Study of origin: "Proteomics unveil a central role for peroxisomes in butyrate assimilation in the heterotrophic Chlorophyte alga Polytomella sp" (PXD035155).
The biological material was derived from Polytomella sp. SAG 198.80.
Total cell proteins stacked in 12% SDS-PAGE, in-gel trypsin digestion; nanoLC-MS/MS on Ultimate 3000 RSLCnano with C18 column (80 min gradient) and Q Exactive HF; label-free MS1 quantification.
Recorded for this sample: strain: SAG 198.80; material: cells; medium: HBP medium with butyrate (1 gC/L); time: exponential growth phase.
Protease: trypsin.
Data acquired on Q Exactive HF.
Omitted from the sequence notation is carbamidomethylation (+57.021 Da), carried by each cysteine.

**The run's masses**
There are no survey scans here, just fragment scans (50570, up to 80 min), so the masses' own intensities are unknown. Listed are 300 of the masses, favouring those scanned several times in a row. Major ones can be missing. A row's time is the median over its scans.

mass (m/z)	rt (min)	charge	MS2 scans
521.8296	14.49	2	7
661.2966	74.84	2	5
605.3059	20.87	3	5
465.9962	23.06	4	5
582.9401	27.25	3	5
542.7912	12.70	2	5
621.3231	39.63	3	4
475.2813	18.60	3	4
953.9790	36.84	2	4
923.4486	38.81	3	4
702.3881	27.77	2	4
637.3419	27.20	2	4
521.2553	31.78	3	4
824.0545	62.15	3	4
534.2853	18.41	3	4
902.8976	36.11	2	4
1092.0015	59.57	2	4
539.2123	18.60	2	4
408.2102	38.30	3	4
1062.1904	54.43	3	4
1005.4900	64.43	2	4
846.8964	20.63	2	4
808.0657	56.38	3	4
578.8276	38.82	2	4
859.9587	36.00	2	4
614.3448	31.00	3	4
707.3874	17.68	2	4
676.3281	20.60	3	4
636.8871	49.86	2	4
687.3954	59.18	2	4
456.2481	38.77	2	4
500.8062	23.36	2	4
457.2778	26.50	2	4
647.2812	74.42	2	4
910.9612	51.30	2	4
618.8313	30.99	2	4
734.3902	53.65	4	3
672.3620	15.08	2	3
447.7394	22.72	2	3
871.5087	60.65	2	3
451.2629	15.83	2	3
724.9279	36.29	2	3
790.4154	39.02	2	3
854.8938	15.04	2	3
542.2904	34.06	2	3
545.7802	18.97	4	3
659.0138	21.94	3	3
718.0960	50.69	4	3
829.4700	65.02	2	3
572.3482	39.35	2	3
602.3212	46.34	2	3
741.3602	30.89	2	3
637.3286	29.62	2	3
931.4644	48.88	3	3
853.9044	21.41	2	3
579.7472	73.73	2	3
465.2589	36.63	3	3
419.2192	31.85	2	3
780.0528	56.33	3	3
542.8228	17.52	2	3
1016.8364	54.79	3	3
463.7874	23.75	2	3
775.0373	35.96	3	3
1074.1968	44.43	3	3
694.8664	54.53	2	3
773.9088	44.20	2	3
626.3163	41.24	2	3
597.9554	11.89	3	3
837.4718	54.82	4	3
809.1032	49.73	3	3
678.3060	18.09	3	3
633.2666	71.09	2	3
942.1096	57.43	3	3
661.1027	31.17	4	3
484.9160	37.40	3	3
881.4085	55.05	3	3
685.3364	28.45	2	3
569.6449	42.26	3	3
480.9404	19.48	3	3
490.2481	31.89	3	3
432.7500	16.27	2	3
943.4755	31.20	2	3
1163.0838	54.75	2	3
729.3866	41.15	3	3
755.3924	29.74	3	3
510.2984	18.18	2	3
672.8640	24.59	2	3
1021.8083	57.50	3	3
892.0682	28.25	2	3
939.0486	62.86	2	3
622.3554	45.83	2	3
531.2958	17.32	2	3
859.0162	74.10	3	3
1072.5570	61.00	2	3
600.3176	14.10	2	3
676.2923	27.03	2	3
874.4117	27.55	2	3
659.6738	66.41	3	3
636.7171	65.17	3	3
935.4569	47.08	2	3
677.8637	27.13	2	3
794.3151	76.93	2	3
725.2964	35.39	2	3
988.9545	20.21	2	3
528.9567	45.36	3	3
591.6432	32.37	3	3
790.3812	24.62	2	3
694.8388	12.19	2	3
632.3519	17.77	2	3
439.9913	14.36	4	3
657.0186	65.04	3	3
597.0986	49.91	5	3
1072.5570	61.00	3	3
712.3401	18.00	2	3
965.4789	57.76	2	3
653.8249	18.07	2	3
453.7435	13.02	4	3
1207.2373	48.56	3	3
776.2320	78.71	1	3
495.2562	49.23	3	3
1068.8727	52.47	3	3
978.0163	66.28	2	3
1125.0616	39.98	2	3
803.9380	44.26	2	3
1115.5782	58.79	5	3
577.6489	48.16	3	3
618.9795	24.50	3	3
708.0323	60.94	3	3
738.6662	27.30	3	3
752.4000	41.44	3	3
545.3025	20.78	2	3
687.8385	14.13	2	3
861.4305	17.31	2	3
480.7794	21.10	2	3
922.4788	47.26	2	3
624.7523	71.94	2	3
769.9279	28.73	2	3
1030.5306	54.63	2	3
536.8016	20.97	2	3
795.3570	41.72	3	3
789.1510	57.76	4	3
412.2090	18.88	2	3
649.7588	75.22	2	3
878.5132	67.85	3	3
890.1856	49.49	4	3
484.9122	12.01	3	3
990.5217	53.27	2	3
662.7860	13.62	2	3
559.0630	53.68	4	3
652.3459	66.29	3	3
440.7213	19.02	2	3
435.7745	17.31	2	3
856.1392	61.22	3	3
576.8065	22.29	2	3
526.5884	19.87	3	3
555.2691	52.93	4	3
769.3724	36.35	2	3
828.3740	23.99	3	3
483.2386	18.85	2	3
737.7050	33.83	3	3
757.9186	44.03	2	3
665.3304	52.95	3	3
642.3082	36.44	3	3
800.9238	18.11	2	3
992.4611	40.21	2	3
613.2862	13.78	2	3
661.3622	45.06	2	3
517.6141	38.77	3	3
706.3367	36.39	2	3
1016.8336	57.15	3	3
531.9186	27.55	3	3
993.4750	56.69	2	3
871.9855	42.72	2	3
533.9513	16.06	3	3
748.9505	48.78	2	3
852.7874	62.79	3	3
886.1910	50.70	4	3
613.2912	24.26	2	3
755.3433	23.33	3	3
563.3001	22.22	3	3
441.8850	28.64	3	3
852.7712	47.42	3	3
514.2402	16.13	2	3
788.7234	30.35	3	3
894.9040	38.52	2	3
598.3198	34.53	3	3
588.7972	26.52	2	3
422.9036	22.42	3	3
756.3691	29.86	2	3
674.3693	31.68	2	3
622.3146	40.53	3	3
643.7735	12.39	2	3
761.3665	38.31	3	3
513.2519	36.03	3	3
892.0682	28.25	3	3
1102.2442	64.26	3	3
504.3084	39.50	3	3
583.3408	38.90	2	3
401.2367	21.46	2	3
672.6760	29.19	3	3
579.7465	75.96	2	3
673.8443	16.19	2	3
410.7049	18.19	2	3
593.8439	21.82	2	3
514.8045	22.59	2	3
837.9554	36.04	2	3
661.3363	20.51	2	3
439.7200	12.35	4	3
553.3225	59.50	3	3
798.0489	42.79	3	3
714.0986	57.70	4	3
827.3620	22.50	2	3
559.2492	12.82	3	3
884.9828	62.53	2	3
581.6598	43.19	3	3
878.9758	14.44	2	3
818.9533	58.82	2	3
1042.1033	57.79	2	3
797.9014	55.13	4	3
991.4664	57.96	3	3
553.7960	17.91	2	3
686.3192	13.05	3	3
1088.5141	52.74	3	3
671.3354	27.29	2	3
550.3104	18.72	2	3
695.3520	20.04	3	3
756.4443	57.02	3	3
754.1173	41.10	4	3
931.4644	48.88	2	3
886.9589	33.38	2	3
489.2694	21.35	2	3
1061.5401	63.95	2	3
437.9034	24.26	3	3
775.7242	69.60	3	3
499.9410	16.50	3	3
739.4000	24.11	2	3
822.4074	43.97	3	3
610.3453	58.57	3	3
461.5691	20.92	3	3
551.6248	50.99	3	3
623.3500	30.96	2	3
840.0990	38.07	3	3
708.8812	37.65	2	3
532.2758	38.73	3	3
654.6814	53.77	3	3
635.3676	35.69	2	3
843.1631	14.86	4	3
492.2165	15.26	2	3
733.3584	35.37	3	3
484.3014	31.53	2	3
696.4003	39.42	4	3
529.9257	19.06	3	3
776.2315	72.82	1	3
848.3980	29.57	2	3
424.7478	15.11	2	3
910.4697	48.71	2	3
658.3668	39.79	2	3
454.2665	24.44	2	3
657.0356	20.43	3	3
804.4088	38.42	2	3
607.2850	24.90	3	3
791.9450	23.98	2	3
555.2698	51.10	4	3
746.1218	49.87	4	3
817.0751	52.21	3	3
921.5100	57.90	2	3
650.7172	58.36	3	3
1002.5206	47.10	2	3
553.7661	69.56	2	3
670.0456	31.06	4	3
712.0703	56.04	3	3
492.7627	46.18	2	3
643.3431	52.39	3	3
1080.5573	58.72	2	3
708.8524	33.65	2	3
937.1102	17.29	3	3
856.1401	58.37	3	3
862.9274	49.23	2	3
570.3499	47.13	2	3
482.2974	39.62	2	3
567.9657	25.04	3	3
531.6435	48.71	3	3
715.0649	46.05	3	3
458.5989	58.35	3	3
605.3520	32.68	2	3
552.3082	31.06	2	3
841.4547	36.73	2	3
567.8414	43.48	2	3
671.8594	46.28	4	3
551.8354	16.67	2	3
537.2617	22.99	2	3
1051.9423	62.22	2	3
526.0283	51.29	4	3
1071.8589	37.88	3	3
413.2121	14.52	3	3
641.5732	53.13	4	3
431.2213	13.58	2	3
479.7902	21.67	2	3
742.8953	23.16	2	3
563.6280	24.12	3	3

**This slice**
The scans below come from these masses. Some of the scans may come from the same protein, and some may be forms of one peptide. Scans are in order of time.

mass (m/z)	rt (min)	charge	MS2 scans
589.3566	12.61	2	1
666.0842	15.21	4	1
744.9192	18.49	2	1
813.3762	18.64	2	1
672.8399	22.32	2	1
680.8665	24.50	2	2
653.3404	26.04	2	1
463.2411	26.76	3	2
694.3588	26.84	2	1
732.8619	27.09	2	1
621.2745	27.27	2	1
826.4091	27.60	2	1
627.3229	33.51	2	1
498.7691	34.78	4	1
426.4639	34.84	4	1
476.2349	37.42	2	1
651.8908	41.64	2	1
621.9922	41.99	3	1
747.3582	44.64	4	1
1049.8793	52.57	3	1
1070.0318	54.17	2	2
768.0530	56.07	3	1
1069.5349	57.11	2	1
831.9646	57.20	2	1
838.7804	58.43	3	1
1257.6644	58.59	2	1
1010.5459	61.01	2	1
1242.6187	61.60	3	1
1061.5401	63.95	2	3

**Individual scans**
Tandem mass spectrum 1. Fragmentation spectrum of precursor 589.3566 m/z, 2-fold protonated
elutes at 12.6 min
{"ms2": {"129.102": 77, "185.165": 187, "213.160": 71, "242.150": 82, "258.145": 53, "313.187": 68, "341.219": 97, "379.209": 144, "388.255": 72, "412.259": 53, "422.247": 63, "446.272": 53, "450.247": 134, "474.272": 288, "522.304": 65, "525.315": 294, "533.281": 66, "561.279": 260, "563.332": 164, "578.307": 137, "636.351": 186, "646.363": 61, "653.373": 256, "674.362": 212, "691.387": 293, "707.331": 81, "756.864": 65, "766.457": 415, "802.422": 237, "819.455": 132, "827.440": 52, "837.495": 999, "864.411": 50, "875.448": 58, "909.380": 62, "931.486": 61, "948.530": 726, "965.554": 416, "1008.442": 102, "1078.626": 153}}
Annotation: 388.255 (y3), 525.315 (y4), 653.373 (y5), 766.457 (y6), 837.495 (y7), 965.554 (y8), 213.160 (b2), 341.219 (b3), 412.259 (b4), 129.102 (y1-H2O), 258.145 (y2-NH3), 636.351 (y5-NH3), 948.530 (y8-NH3), 185.165 (a2), 242.150 (internal LQ), 313.187 (internal LQA), 379.209 (internal IQH), 450.247 (internal AIQH)
Possible peptides:
1. VLQAIQHIQK: 99%
Source protein: thioredoxin-dependent peroxiredoxin (PPAR00522_LOCUS1529, A0A7S0UQA0, Polytomella parva)

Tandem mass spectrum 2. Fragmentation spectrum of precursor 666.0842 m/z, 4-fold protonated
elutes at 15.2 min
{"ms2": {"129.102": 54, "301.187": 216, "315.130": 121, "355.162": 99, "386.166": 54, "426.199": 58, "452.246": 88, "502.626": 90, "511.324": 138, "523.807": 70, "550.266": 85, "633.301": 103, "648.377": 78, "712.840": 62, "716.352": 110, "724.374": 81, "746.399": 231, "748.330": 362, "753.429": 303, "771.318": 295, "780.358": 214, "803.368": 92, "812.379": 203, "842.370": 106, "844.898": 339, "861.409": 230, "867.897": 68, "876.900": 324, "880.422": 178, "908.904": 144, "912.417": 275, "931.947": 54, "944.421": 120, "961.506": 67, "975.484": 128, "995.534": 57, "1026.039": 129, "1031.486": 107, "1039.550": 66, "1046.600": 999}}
Annotation: 301.187 (y3), 511.324 (y5), 648.377 (y6), 1046.600 (y10), 523.807 (y10²⁺), 753.429 (y14²⁺), 502.626 (y14³⁺), 961.506 (y18²⁺), 1026.039 (y19²⁺), 315.130 (b3), 386.166 (b4), 912.417 (b9), 129.102 (y1-H2O), 355.162 (internal PQE), 426.199 (internal APQE)
Possible peptides:
1. DAQAPQEATEDPYAKPTTVHPLPGK: 90%
Source protein: Prostaglandin E synthase 2 (PPAR00522_LOCUS386, A0A7S0Y748, Polytomella parva)

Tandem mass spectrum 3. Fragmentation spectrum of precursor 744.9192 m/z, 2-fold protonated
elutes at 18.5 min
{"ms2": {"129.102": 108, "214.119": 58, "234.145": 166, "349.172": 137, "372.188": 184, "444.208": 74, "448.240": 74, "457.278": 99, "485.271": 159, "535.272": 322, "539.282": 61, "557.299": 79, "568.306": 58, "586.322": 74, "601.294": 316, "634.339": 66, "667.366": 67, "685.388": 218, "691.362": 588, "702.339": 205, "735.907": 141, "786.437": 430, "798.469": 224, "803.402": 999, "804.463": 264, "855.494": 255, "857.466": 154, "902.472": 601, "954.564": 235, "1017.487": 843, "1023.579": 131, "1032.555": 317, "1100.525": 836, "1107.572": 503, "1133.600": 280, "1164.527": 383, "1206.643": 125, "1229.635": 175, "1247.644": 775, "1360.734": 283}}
Annotation: 234.145 (y2), 349.172 (y3), 448.240 (y4), 535.272 (y5), 634.339 (y6), 691.362 (y7), 1032.555 (y10), 1133.600 (y11), 1247.644 (y12), 1360.734 (y13), 457.278 (b4), 586.322 (b5), 685.388 (b6), 798.469 (b7), 855.494 (b8), 954.564 (b9), 129.102 (y1-H2O), 786.437 (y8-H2O), 1229.635 (y12-H2O), 568.306 (b5-H2O), 1023.579 (b10-H2O), 735.907 (p-H2O²⁺), 444.208 (internal NTEV)
Possible peptides:
1. KLNTEVIGVSVDSK: 99%
Source protein: thioredoxin-dependent peroxiredoxin (PPAR00522_LOCUS1529, A0A7S0UQA0, Polytomella parva)

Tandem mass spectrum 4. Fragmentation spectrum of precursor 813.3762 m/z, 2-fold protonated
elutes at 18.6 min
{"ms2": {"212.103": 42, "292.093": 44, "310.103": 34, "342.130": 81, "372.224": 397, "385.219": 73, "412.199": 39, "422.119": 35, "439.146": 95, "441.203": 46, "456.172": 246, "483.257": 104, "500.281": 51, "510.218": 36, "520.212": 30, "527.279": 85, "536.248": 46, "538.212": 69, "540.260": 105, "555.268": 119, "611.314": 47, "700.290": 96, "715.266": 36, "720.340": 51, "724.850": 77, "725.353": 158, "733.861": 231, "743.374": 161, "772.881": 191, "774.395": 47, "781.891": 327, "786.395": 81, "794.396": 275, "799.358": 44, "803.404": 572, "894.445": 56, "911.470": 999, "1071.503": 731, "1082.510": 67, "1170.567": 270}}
Annotation: 372.224 (y4), 500.281 (y5), 743.374 (y7), 911.470 (y9), 1071.503 (y10), 536.248 (y10²⁺), 1170.567 (y11), 212.103 (b2), 456.172 (b4), 715.266 (b6), 483.257 (y5-NH3), 894.445 (y9-NH3), 310.103 (b3-NH3), 439.146 (b4-NH3), 538.212 (b5-NH3), 342.130 (internal PDE), 412.199 (internal WQP)
Possible peptides:
1. NPDEVCPAGWQPGAK: 99%
Source protein: thioredoxin-dependent peroxiredoxin (PPAR00522_LOCUS1529, A0A7S0UQA0, Polytomella parva)

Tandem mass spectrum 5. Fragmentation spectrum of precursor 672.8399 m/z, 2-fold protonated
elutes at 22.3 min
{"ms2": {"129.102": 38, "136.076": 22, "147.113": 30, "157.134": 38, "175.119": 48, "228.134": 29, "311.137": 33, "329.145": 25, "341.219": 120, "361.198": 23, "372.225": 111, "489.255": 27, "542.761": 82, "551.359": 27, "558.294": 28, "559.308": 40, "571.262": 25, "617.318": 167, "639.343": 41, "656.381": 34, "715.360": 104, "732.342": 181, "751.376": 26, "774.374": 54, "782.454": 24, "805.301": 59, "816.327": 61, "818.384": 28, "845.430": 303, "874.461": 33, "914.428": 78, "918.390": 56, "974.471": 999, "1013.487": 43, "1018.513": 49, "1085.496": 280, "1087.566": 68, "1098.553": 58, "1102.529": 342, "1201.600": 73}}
Annotation: 175.119 (y1), 361.198 (y2), 489.255 (y3), 617.318 (y4), 732.342 (y5), 845.430 (y6), 974.471 (y7), 1102.529 (y8), 1201.600 (y9), 1085.496 (y8-NH3), 542.761 (y8-H2O²⁺), 228.134 (internal VQ)
Possible peptides:
1. AAVQELDQQWR selected as M+1: 99%
Source protein: Uncharacterized protein (PPAR00522_LOCUS11439, A0A7S0YGH0, Polytomella parva)

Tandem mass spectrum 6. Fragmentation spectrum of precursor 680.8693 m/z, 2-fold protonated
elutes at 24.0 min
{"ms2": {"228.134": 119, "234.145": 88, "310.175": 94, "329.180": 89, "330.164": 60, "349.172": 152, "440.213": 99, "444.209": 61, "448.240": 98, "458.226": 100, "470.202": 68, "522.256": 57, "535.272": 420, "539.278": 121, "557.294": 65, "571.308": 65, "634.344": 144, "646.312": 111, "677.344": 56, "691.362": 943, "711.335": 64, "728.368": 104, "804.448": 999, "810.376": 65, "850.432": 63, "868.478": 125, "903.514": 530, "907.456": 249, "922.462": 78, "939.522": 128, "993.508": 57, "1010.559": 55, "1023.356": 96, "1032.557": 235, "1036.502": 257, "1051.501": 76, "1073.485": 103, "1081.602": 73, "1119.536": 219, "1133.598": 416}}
Relative to scan 3, the neutral mass is about 128.10 Da lighter. The peaks in common include that scan's y2, y3, y4, y5, y6, y7, y10 and y11. Shifted by that mass: that scan's b4 to 329.180 (b3 here), b5 to 458.226 (b4 here), b6 to 557.294 (b5 here).
Annotation: 234.145 (y2), 349.172 (y3), 448.240 (y4), 535.272 (y5), 634.344 (y6), 691.362 (y7), 804.448 (y8), 903.514 (y9), 1032.557 (y10), 1133.598 (y11), 228.134 (b2), 329.180 (b3), 458.226 (b4), 557.294 (b5), 440.213 (b4-H2O), 539.278 (b5-H2O), 330.164 (internal TEV), 444.209 (internal NTEV)
Possible peptides:
1. LNTEVIGVSVDSK: 99%
Source protein: thioredoxin-dependent peroxiredoxin (PPAR00522_LOCUS1529, A0A7S0UQA0, Polytomella parva)

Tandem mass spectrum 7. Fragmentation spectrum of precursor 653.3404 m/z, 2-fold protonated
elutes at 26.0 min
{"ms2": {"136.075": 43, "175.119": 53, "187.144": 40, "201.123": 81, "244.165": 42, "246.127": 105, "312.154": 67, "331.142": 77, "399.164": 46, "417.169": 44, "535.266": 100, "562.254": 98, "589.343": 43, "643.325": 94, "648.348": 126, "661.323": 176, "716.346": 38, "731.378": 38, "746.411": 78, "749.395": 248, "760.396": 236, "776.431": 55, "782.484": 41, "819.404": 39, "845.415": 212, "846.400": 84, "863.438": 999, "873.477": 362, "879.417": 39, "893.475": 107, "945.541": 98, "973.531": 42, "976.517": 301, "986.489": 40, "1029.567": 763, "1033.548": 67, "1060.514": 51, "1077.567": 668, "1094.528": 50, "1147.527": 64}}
Annotation: 175.119 (y1), 535.266 (y4), 648.348 (y5), 749.395 (y6), 863.438 (y7), 976.517 (y8), 1077.567 (y9), 731.378 (y6-H2O), 312.154 (b3-H2O), 201.123 (a2)
Possible peptides:
1. EVTINTLQTMR: 90%
Source protein: Uncharacterized protein (PPAR00522_LOCUS22275, A0A7S0VQ52, Polytomella parva)
Probably co-isolated: CIGVLVVGQSDR/2 at m/z 651.85, with 331.142 (b3), 562.254 (y5), 661.323 (y6), 760.396 (y7), 873.477 (y8), 1029.567 (y10)

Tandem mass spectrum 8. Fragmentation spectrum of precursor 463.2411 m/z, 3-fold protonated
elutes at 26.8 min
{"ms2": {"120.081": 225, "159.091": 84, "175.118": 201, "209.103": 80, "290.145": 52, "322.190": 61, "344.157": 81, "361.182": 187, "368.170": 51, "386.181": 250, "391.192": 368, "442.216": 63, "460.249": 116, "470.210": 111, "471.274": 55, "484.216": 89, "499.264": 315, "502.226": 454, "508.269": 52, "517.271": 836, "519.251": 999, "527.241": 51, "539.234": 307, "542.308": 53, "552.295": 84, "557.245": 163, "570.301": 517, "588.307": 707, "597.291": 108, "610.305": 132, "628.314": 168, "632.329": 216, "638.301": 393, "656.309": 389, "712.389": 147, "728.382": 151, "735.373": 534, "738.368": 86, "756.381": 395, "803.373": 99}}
Annotation: 175.118 (y1), 290.145 (y2), 391.192 (y3), 519.251 (y4), 632.329 (y5), 386.181 (b3), 499.264 (b4), 570.301 (b5), 756.381 (b6), 502.226 (y4-NH3), 368.170 (b3-H2O), 552.295 (b5-H2O), 738.368 (b6-H2O), 542.308 (a5), 728.382 (a6), 120.081 (Imm-F), 159.091 (Imm-W)
Possible peptides:
1. FTHLAWIQTDR: 99%
Source protein: thioredoxin-dependent peroxiredoxin (PPAR00522_LOCUS1529, A0A7S0UQA0, Polytomella parva)

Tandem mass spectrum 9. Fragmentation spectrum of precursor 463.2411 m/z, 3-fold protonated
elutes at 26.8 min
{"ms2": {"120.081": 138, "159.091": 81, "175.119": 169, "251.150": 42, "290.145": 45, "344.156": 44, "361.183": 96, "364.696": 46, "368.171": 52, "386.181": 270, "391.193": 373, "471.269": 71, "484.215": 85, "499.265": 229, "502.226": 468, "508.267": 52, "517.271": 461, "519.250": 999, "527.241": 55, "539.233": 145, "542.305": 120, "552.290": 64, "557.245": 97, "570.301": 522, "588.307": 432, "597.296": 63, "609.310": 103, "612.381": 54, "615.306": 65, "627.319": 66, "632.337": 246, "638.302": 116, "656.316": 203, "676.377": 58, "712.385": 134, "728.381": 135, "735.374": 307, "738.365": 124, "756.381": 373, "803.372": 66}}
Same precursor as scan 8 and at about the same time. Shared peaks include that scan's b4, b5, b6, y1, y2, y3, y4 and y5.
Annotation: 175.119 (y1), 290.145 (y2), 391.193 (y3), 519.250 (y4), 632.337 (y5), 386.181 (b3), 499.265 (b4), 570.301 (b5), 756.381 (b6), 502.226 (y4-NH3), 615.306 (y5-NH3), 368.171 (b3-H2O), 552.290 (b5-H2O), 738.365 (b6-H2O), 471.269 (a4), 542.305 (a5), 728.381 (a6), 251.150 (internal HL), 508.267 (internal HLAW), 120.081 (Imm-F), 159.091 (Imm-W)
Possible peptides:
1. FTHLAWIQTDR: 99%
Source protein: thioredoxin-dependent peroxiredoxin (PPAR00522_LOCUS1529, A0A7S0UQA0, Polytomella parva)

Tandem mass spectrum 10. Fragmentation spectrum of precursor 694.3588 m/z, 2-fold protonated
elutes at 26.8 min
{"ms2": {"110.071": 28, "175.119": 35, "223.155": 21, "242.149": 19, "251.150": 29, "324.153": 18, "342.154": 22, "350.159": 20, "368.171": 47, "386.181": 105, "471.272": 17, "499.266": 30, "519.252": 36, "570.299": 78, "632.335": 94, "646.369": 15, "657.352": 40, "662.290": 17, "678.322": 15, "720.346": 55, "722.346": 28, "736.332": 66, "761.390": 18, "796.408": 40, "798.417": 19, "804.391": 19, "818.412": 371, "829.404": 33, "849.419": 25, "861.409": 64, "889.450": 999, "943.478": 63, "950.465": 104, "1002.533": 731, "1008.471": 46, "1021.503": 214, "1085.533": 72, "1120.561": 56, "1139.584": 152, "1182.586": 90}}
The same neutral mass as scan 8, at another charge and at about the same time. Shared peaks include that scan's b3, b4, b5, y1, y4 and y5.
Annotation: 175.119 (y1), 519.252 (y4), 632.335 (y5), 818.412 (y6), 889.450 (y7), 1002.533 (y8), 1139.584 (y9), 386.181 (b3), 499.266 (b4), 570.299 (b5), 368.171 (b3-H2O), 471.272 (a4), 223.155 (internal HL-CO), 242.149 (internal IQ), 251.150 (internal HL), 110.071 (Imm-H)
Possible peptides:
1. FTHLAWIQTDR: 99%
Source protein: thioredoxin-dependent peroxiredoxin (PPAR00522_LOCUS1529, A0A7S0UQA0, Polytomella parva)

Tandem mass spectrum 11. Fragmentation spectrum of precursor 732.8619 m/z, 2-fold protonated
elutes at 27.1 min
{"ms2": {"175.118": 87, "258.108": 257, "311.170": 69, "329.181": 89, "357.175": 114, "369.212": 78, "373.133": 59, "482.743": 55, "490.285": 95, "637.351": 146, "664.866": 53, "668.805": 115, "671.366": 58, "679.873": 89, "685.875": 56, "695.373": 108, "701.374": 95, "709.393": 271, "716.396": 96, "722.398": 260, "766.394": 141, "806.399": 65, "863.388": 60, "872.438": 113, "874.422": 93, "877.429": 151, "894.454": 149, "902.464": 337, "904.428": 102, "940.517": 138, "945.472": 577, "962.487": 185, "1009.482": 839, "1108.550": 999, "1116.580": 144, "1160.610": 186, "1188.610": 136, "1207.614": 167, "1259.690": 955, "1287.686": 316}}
Annotation: 490.285 (y4), 637.351 (y5), 766.394 (y6), 894.454 (y7), 1009.482 (y8), 1108.550 (y9), 1207.614 (y10), 258.108 (b3), 357.175 (b4), 877.429 (y7-NH3), 329.181 (a4), 373.133 (internal DQE)
Possible peptides:
1. ADAVVDQEFTEIK: 99%
Source protein: thioredoxin-dependent peroxiredoxin (PPAR00522_LOCUS1529, A0A7S0UQA0, Polytomella parva)

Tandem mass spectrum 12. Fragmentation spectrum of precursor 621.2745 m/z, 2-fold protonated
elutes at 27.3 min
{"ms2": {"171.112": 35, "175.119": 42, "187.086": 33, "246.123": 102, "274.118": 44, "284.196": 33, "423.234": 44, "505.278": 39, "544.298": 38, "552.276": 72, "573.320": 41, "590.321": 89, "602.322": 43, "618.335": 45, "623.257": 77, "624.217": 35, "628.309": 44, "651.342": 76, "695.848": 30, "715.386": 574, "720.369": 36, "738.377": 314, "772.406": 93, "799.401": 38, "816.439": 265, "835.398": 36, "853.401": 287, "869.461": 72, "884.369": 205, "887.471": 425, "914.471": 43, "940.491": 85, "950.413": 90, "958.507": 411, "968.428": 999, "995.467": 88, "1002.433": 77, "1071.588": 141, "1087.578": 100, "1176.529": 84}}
Annotation: 175.119 (y1), 423.234 (y3), 552.276 (y4), 651.342 (y5), 738.377 (y6), 853.401 (y7), 968.428 (y8), 274.118 (b2), 720.369 (y6-H2O), 835.398 (y7-H2O), 950.413 (y8-H2O), 246.123 (a2)
Possible peptides:
1. SWDDSVETFR: 99%
Source protein: Prostaglandin E synthase 2 (PPAR00522_LOCUS386, A0A7S0Y748, Polytomella parva)

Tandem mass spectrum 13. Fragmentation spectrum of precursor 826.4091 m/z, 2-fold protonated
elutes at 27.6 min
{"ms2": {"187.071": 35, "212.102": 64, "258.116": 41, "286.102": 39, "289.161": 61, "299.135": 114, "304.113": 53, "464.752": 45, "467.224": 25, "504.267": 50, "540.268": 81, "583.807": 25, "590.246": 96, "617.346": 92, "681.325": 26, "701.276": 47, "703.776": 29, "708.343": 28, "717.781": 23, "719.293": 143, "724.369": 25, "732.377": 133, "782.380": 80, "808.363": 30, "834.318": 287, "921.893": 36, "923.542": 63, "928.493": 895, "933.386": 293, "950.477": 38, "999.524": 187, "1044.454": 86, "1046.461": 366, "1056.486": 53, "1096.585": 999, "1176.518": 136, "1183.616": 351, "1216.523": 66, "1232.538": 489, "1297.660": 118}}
Annotation: nothing assigned
Possible peptides: none found

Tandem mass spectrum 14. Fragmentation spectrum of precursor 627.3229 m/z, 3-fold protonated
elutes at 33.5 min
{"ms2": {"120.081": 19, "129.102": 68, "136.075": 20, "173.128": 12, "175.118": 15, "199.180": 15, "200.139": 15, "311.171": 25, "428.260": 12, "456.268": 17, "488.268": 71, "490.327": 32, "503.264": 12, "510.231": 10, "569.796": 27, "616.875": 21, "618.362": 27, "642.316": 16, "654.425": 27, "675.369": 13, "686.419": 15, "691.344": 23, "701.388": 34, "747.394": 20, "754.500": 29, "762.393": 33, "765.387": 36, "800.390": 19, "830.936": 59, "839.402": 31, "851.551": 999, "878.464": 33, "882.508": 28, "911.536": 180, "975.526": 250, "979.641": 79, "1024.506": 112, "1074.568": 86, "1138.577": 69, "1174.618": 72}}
Annotation: 175.118 (y1), 618.362 (y5), 765.387 (y6), 878.464 (y7), 975.526 (y8), 488.268 (y8²⁺), 1138.577 (y9), 569.796 (y9²⁺), 762.393 (y13²⁺), 200.139 (y3-NH3²⁺), 701.388 (y6-CH4SO), 747.394 (y6-H2O), 456.268 (y8-CH4SO²⁺), 510.231 (b6-H2O), 136.075 (Imm-Y)
Possible peptides:
1. EGGLGNLTYPLM[Oxidation]SDLKR: 90%
Source protein: thioredoxin-dependent peroxiredoxin (PPAR00522_LOCUS1529, A0A7S0UQA0, Polytomella parva)

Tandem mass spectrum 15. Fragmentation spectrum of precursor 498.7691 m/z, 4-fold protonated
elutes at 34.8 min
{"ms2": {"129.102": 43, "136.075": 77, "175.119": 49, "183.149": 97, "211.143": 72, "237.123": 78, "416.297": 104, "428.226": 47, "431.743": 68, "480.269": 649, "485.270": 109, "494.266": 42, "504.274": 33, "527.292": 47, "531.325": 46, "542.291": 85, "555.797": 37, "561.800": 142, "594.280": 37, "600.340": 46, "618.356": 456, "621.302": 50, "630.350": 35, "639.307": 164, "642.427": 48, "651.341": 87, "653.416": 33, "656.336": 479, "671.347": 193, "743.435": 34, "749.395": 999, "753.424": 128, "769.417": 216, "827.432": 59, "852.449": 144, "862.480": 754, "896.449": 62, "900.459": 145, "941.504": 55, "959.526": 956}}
Annotation: 175.119 (y1), 416.297 (y3), 531.325 (y4), 618.356 (y5), 749.395 (y6), 862.480 (y7), 431.743 (y7²⁺), 959.526 (y8), 480.269 (y8²⁺), 561.800 (y9²⁺), 485.270 (b5), 542.291 (b6), 656.336 (b7), 769.417 (b8), 600.340 (y5-H2O), 639.307 (b7-NH3), 852.449 (b9-H2O), 494.266 (p-H2O⁴⁺), 183.149 (internal PL-CO), 211.143 (internal PL), 136.075 (Imm-Y)
Possible peptides:
1. KEGGLGNLTYPLMSDLKR: 99%
Source protein: thioredoxin-dependent peroxiredoxin (PPAR00522_LOCUS1529, A0A7S0UQA0, Polytomella parva)

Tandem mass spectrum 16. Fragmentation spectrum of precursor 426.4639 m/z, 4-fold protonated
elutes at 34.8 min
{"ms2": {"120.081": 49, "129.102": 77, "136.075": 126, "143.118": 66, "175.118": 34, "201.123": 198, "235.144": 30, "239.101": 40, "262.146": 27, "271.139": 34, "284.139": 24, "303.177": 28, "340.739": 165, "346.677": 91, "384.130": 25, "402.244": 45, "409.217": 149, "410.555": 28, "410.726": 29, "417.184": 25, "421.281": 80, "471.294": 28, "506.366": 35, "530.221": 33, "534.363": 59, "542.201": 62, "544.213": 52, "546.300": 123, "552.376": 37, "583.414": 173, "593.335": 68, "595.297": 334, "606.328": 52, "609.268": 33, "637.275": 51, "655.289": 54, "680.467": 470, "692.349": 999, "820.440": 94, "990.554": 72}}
Annotation: 175.118 (y1), 409.217 (y3), 595.297 (y4), 692.349 (y5), 346.677 (y5²⁺), 820.440 (y6), 410.726 (y6²⁺), 990.554 (y8), 546.300 (y9²⁺), 201.123 (a2), 284.139 (internal PW), 384.130 (internal MDH), 120.081 (Imm-F)
Possible peptides:
1. DIMDHTGIKPWFSR: 99%
Source protein: Prostaglandin E synthase 2 (PPAR00522_LOCUS386, A0A7S0Y748, Polytomella parva)

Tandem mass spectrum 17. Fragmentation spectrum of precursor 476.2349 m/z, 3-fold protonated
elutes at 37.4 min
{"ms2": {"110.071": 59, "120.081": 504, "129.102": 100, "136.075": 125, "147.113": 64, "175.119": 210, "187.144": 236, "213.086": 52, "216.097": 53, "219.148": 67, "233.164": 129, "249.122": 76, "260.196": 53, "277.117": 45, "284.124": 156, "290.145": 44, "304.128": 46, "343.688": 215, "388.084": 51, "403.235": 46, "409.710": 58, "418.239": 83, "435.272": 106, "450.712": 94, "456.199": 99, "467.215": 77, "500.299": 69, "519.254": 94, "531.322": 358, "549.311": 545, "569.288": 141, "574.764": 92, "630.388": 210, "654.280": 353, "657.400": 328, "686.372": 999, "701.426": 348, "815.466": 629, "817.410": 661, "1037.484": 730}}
Annotation: 175.119 (y1), 435.272 (y3), 549.311 (y4), 686.372 (y5), 343.688 (y5²⁺), 817.410 (y6), 1037.484 (y8), 519.254 (y8²⁺), 418.239 (y3-NH3), 574.764 (y9-H2O²⁺), 233.164 (a2), 249.122 (internal FE-CO), 277.117 (internal FE), 110.071 (Imm-H), 120.081 (Imm-F), 136.075 (Imm-Y)
Possible peptides:
1. LFEGYMHNFIR: 99%
Source protein: Ubiquitin carboxyl-terminal hydrolase (PPAR00522_LOCUS16392, A0A7S0YLX2, Polytomella parva)
Probably co-isolated: TLPDALNAVLKDR/3 at m/z 475.94, with 290.145 (y2), 531.322 (y4), 630.388 (y5), 701.426 (y6), 815.466 (y7)

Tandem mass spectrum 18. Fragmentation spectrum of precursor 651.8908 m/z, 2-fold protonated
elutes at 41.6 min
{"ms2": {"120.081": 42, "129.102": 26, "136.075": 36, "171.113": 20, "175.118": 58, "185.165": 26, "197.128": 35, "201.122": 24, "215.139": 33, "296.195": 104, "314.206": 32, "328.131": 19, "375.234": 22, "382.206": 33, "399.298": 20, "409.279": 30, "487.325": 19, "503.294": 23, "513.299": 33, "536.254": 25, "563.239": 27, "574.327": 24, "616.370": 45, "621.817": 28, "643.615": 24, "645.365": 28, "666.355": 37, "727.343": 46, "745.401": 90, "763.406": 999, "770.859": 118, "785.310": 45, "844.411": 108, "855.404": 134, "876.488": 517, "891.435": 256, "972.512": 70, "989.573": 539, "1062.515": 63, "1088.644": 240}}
Annotation: 175.118 (y1), 666.355 (y5), 763.406 (y6), 382.206 (y6²⁺), 876.488 (y7), 989.573 (y8), 1088.644 (y9), 215.139 (b2), 314.206 (b3), 745.401 (y6-H2O), 197.128 (b2-H2O), 296.195 (b3-H2O), 409.279 (b4-H2O), 201.122 (internal TV), 136.075 (Imm-Y)
Possible peptides:
1. LTVILPQSLYR: 99%
Source protein: Uncharacterized protein (PPAR00522_LOCUS8954, A0A7S0YIP5, Polytomella parva)

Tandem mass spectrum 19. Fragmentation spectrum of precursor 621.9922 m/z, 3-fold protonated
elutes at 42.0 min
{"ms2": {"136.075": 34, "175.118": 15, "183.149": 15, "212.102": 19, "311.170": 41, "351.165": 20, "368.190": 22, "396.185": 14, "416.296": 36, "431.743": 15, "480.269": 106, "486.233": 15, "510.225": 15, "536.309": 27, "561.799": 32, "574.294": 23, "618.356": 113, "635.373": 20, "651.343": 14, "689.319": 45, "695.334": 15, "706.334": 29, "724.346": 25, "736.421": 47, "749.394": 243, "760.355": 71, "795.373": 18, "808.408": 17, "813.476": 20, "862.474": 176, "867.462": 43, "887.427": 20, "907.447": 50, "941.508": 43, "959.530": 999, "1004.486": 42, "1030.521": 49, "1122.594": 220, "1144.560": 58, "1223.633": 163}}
Relative to scan 14, the neutral mass is about 15.99 Da lighter. The peaks in common include scan 14's y1 and y5. Shifted by that mass, divided by the ion's charge: scan 14's y6 to 749.394, y7 to 862.474, y8 to 959.530, y8²⁺ to 480.269, y9 to 1122.594.
Annotation: 175.118 (y1), 416.296 (y3), 618.356 (y5), 749.394 (y6), 862.474 (y7), 431.743 (y7²⁺), 959.530 (y8), 480.269 (y8²⁺), 1122.594 (y9), 561.799 (y9²⁺), 1223.633 (y10), 396.185 (b5-H2O), 510.225 (b6-H2O), 887.427 (b9-H2O), 136.075 (Imm-Y)
Possible peptides:
1. EGGLGNLTYPLMSDLKR: 99%
Source protein: thioredoxin-dependent peroxiredoxin (PPAR00522_LOCUS1529, A0A7S0UQA0, Polytomella parva)

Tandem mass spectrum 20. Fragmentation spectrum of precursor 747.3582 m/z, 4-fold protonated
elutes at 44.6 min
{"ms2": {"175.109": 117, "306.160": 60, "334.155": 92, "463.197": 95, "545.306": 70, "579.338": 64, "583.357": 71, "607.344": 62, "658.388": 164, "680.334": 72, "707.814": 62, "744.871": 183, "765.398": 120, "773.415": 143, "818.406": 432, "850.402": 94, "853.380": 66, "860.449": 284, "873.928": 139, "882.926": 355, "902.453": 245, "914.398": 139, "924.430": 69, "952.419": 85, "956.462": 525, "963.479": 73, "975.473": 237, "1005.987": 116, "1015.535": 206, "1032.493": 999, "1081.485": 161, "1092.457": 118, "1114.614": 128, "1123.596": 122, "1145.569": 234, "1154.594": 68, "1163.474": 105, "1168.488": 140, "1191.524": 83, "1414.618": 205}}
Annotation: nothing assigned
Possible peptides: not identified

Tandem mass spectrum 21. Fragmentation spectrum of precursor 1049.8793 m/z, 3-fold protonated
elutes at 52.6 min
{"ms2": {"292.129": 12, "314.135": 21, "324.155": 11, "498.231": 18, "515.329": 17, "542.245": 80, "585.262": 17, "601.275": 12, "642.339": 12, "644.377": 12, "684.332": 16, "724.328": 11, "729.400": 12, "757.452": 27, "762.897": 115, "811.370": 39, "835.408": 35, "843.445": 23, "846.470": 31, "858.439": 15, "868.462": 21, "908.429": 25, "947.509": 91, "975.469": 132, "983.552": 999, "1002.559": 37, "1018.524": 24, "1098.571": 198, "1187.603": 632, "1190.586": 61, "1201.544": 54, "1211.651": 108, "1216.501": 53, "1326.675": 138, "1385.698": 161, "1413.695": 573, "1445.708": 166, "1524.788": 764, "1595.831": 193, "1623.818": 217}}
Annotation: 515.329 (y4), 644.377 (y5), 757.452 (y6), 983.552 (y8), 1098.571 (y9), 1211.651 (y10), 1326.675 (y11), 1524.788 (y13), 762.897 (y13²⁺), 846.470 (b7), 1187.603 (b10), 1413.695 (b12), 1623.818 (b14), 1385.698 (a12), 1595.831 (a14), 292.129 (internal YQ), 314.135 (internal PTD), 324.155 (internal PEP), 498.231 (internal REPD), 542.245 (internal PTDLD)
Possible peptides:
1. VIYQVSREPDPEPLPTDLDPEIENLIR: 90%
Source protein: GMP phosphodiesterase delta subunit domain-containing protein (PPAR00522_LOCUS244, A0A7S0UIK8, Polytomella parva)

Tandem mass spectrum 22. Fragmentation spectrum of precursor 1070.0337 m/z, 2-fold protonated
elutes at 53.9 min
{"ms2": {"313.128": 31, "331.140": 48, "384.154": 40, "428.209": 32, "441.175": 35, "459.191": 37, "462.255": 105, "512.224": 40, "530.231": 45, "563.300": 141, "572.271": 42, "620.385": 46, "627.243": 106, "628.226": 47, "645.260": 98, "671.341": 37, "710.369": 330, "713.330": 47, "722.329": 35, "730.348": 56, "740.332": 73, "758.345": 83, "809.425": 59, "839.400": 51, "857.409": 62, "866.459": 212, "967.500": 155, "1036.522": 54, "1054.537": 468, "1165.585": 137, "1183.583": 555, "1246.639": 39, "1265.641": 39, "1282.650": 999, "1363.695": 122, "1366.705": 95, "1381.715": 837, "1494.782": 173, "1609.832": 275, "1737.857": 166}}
Annotation: nothing assigned
Possible peptides: unassigned

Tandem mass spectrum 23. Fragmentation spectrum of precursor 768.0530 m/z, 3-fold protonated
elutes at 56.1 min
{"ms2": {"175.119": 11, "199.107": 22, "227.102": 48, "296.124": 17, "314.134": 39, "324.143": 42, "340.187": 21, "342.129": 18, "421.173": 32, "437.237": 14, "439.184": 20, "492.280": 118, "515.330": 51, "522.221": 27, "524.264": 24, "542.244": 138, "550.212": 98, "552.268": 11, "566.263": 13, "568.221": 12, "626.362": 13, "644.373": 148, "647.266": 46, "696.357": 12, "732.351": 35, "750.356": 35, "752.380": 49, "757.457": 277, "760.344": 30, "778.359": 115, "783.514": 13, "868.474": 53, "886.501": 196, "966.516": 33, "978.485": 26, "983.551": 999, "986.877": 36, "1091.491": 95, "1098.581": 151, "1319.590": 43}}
Relative to scan 21, the neutral mass is about 845.48 Da lighter. The peaks in common include scan 21's y4, y5, y6, y8 and y9. Shifted by that mass: scan 21's b10 to 342.129 (b3 here), b12 to 568.221 (b5 here).
Annotation: 175.119 (y1), 515.330 (y4), 644.373 (y5), 757.457 (y6), 886.501 (y7), 983.551 (y8), 492.280 (y8²⁺), 1098.581 (y9), 227.102 (b2), 342.129 (b3), 439.184 (b4), 568.221 (b5), 778.359 (b7), 1091.491 (b10), 1319.590 (b12), 626.362 (y5-H2O), 966.516 (y8-NH3), 421.173 (b4-H2O), 550.212 (b5-H2O), 647.266 (b6-H2O), 760.344 (b7-H2O), 199.107 (a2), 314.134 (a3), 340.187 (internal EPL), 437.237 (internal PEPL), 542.244 (internal PTDLD), 696.357 (internal PEIENL)
Possible peptides:
1. EPDPEPLPTDLDPEIENLIR: 99%
Source protein: GMP phosphodiesterase delta subunit domain-containing protein (PPAR00522_LOCUS244, A0A7S0UIK8, Polytomella parva)

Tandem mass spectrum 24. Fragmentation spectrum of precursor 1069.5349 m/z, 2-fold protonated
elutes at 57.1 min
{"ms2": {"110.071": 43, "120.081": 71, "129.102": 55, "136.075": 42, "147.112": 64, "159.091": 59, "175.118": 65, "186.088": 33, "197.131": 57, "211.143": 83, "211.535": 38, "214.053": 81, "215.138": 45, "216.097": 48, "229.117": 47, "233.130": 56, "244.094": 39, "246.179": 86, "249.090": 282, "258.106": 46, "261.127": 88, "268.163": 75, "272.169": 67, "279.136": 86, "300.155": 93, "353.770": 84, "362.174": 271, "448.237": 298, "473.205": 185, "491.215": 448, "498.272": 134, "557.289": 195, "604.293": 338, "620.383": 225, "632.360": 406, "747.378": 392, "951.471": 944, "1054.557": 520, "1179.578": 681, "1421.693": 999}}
Annotation: 147.112 (y1), 246.179 (y2), 448.237 (y4), 632.360 (y6), 747.378 (y7), 951.471 (y9), 1179.578 (y11), 1421.693 (y13), 249.090 (b2), 362.174 (b3), 491.215 (b4), 604.293 (b5), 129.102 (y1-H2O), 473.205 (b4-H2O), 1054.557 (b9-H2O), 229.117 (internal LD), 233.130 (internal M[Oxidation]L-CO), 261.127 (internal M[Oxidation]L), 300.155 (internal DAI), 120.081 (Imm-F)
Possible peptides:
1. TM[Oxidation]LELLNQLDGFDAISDVK: 99%
Source protein: 26S proteasome regulatory subunit 4 homolog (PPAR00522_LOCUS17456, A0A7S0VBW3, Polytomella parva)

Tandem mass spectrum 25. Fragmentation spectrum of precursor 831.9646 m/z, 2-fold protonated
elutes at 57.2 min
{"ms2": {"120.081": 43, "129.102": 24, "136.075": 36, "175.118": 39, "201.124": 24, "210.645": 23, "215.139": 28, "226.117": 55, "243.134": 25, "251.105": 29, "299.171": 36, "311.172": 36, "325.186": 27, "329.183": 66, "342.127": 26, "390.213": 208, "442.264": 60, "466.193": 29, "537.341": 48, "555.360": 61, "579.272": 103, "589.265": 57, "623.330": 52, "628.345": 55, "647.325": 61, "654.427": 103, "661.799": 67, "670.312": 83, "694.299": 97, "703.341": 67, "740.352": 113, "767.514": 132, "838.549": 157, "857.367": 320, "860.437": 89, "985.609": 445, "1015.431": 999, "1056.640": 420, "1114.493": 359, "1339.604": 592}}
Annotation: 175.118 (y1), 555.360 (y5), 654.427 (y6), 767.514 (y7), 838.549 (y8), 985.609 (y9), 1056.640 (y10), 251.105 (b2), 589.265 (b6-H2O), 120.081 (Imm-F), 136.075 (Imm-Y)
Possible peptides:
1. SYVDAAAFAIVPVLAR: 99%
Source protein: Uncharacterized protein (PPAR00522_LOCUS11439, A0A7S0YGH0, Polytomella parva)

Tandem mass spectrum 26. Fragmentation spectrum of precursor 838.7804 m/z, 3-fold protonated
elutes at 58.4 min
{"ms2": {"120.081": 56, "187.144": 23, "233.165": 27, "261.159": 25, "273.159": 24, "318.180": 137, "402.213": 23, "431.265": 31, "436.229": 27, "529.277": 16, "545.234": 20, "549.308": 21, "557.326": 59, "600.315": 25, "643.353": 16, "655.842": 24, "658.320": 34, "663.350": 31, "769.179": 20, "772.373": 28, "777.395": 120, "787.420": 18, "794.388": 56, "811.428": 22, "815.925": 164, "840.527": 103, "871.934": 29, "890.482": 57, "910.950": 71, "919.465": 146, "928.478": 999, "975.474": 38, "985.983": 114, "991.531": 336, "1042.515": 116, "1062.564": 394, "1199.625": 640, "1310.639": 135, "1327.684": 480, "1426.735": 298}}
Annotation: 436.229 (y4), 549.308 (y5), 663.350 (y6), 777.395 (y7), 890.482 (y8), 991.531 (y9), 1062.564 (y10), 1199.625 (y11), 600.315 (y11²⁺), 1327.684 (y12), 1426.735 (y13), 787.420 (y14²⁺), 815.925 (y15²⁺), 928.478 (y17²⁺), 985.983 (y18²⁺), 318.180 (b3), 431.265 (b4), 1310.639 (y12-NH3), 919.465 (y17-H2O²⁺), 233.165 (internal LF-CO), 261.159 (internal LF), 529.277 (internal PQGFV), 120.081 (Imm-F)
Possible peptides:
1. GLFIIDPQGFVQHATINNLGFGR: 99%
Source protein: thioredoxin-dependent peroxiredoxin (PPAR00522_LOCUS1529, A0A7S0UQA0, Polytomella parva)

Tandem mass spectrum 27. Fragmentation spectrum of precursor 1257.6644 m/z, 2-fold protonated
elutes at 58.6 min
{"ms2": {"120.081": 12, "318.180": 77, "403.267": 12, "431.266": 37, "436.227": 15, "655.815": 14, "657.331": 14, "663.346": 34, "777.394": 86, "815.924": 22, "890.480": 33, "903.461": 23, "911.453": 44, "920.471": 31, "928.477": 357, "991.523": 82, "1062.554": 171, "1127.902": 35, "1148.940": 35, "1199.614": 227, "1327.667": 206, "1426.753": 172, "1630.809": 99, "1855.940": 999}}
Same neutral mass as scan 26, in a different charge state and at about the same time. Recurring here: that scan's y8, y9, y10, y11, y12, y13, y15²⁺ and y17²⁺.
Annotation: 436.227 (y4), 663.346 (y6), 777.394 (y7), 890.480 (y8), 991.523 (y9), 1062.554 (y10), 1199.614 (y11), 1327.667 (y12), 1426.753 (y13), 1630.809 (y15), 815.924 (y15²⁺), 1855.940 (y17), 928.477 (y17²⁺), 318.180 (b3), 431.266 (b4), 403.267 (a4), 657.331 (internal PQGFVQ), 120.081 (Imm-F)
Possible peptides:
1. GLFIIDPQGFVQHATINNLGFGR: 99%
Source protein: thioredoxin-dependent peroxiredoxin (PPAR00522_LOCUS1529, A0A7S0UQA0, Polytomella parva)

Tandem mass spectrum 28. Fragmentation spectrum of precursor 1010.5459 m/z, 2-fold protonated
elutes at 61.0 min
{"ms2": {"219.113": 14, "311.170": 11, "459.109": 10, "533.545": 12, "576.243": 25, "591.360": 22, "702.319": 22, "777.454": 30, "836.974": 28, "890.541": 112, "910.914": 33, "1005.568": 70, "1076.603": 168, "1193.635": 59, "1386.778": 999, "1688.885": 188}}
Annotation: 591.360 (y5), 777.454 (y7), 890.541 (y8), 1005.568 (y9), 1076.603 (y10), 1386.778 (y13), 1688.885 (y17), 219.113 (b2), 311.170 (internal PNV)
Possible peptides:
1. AFLGGSTPNVADLSVFGVLR: 90%
Source protein: Prostaglandin E synthase 2 (PPAR00522_LOCUS386, A0A7S0Y748, Polytomella parva)

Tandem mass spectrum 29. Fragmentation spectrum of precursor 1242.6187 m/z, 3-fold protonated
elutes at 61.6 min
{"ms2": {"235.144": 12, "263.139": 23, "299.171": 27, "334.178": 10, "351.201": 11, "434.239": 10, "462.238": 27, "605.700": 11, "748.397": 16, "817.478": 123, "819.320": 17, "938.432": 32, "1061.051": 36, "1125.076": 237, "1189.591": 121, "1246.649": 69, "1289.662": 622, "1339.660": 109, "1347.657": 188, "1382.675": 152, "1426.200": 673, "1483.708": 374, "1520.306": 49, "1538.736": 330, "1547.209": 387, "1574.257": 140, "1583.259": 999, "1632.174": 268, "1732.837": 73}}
Annotation: nothing assigned
Possible peptides: unidentified

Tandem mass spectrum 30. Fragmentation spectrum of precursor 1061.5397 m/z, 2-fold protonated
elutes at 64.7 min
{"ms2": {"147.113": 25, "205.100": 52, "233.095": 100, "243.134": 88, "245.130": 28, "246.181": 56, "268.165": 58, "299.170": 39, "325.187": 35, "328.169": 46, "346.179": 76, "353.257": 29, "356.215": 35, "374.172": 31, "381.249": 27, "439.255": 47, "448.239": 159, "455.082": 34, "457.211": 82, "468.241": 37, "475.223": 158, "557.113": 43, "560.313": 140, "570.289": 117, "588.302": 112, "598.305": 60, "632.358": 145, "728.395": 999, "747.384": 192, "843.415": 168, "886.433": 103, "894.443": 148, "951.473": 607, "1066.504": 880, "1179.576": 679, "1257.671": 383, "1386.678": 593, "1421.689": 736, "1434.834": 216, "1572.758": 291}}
Relative to scan 24, the neutral mass is about 15.99 Da lighter. Shared peaks include that scan's y1, y2, y4, y6, y7, y9, y11 and y13. Shifted by that mass: scan 24's b2 to 233.095, b3 to 346.179, b4 to 475.223, b5 to 588.302.
Annotation: 147.113 (y1), 246.181 (y2), 448.239 (y4), 632.358 (y6), 747.384 (y7), 894.443 (y8), 951.473 (y9), 1066.504 (y10), 1179.576 (y11), 1421.689 (y13), 233.095 (b2), 346.179 (b3), 475.223 (b4), 588.302 (b5), 328.169 (b3-H2O), 457.211 (b4-H2O), 570.289 (b5-H2O), 205.100 (a2), 560.313 (a5), 243.134 (internal LE), 245.130 (internal ML), 356.215 (internal LEL), 374.172 (internal MLE)
Possible peptides:
1. TMLELLNQLDGFDAISDVK: 99%
Source protein: 26S proteasome regulatory subunit 4 homolog (PPAR00522_LOCUS17456, A0A7S0VBW3, Polytomella parva)

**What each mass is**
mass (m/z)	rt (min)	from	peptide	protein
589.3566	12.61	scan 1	VLQAIQHIQK	thioredoxin-dependent peroxiredoxin (A0A7S0UQA0)
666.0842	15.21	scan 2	DAQAPQEATEDPYAKPTTVHPLPGK	Prostaglandin E synthase 2 (A0A7S0Y748)
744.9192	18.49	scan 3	KLNTEVIGVSVDSK	thioredoxin-dependent peroxiredoxin (A0A7S0UQA0)
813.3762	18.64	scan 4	NPDEVCPAGWQPGAK	thioredoxin-dependent peroxiredoxin (A0A7S0UQA0)
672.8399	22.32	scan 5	AAVQELDQQWR selected as M+1	Uncharacterized protein (A0A7S0YGH0)
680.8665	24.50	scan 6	LNTEVIGVSVDSK	thioredoxin-dependent peroxiredoxin (A0A7S0UQA0)
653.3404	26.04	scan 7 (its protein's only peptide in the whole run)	EVTINTLQTMR	Uncharacterized protein (A0A7S0VQ52) (rests on one peptide)
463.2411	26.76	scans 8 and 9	FTHLAWIQTDR	thioredoxin-dependent peroxiredoxin (A0A7S0UQA0)
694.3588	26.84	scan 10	FTHLAWIQTDR	thioredoxin-dependent peroxiredoxin (A0A7S0UQA0)
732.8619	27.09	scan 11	ADAVVDQEFTEIK	thioredoxin-dependent peroxiredoxin (A0A7S0UQA0)
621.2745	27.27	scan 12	SWDDSVETFR	Prostaglandin E synthase 2 (A0A7S0Y748)
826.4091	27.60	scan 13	no label	-
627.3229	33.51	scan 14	EGGLGNLTYPLM[Oxidation]SDLKR	thioredoxin-dependent peroxiredoxin (A0A7S0UQA0)
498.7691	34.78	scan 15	KEGGLGNLTYPLMSDLKR	thioredoxin-dependent peroxiredoxin (A0A7S0UQA0)
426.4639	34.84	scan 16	DIMDHTGIKPWFSR	Prostaglandin E synthase 2 (A0A7S0Y748)
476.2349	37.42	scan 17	LFEGYMHNFIR	Ubiquitin carboxyl-terminal hydrolase (A0A7S0YLX2)
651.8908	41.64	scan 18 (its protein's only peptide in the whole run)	LTVILPQSLYR	Uncharacterized protein (A0A7S0YIP5) (rests on one peptide)
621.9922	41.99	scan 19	EGGLGNLTYPLMSDLKR	thioredoxin-dependent peroxiredoxin (A0A7S0UQA0)
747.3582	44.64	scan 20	no label	-
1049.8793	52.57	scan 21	VIYQVSREPDPEPLPTDLDPEIENLIR	GMP phosphodiesterase delta subunit domain-containing protein (A0A7S0UIK8)
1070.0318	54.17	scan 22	no label	-
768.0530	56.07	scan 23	EPDPEPLPTDLDPEIENLIR	GMP phosphodiesterase delta subunit domain-containing protein (A0A7S0UIK8)
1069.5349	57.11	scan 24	TM[Oxidation]LELLNQLDGFDAISDVK	26S proteasome regulatory subunit 4 homolog (A0A7S0VBW3)
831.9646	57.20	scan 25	SYVDAAAFAIVPVLAR	Uncharacterized protein (A0A7S0YGH0)
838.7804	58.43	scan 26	GLFIIDPQGFVQHATINNLGFGR	thioredoxin-dependent peroxiredoxin (A0A7S0UQA0)
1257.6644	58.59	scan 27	GLFIIDPQGFVQHATINNLGFGR	thioredoxin-dependent peroxiredoxin (A0A7S0UQA0)
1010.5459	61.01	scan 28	AFLGGSTPNVADLSVFGVLR	Prostaglandin E synthase 2 (A0A7S0Y748)
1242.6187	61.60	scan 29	no label	-
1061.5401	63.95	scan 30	TMLELLNQLDGFDAISDVK	26S proteasome regulatory subunit 4 homolog (A0A7S0VBW3)

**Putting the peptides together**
- Scans 1, 3, 4, 6, 8, 9, 10, 11, 14, 15, 19, 26 and 27: 9 peptides of thioredoxin-dependent peroxiredoxin (PPAR00522_LOCUS1529, A0A7S0UQA0, Polytomella parva). These scans cover residues 63-75, 113-155, 173-195 and 203-227 of its 243 residues.
- Scans 2, 12, 16 and 28: 4 peptides of Prostaglandin E synthase 2 (PPAR00522_LOCUS386, A0A7S0Y748, Polytomella parva). These scans cover residues 72-96, 253-262, 322-341 and 351-364 of its 379 residues.
- Scans 5 and 25: 2 peptides of Uncharacterized protein (PPAR00522_LOCUS11439, A0A7S0YGH0, Polytomella parva). These scans cover residues 773-783 and 854-869 of its 1092 residues.
- Scans 21 and 23: 2 peptides of GMP phosphodiesterase delta subunit domain-containing protein (PPAR00522_LOCUS244, A0A7S0UIK8, Polytomella parva). These scans cover residues 50-76 of its 186 residues.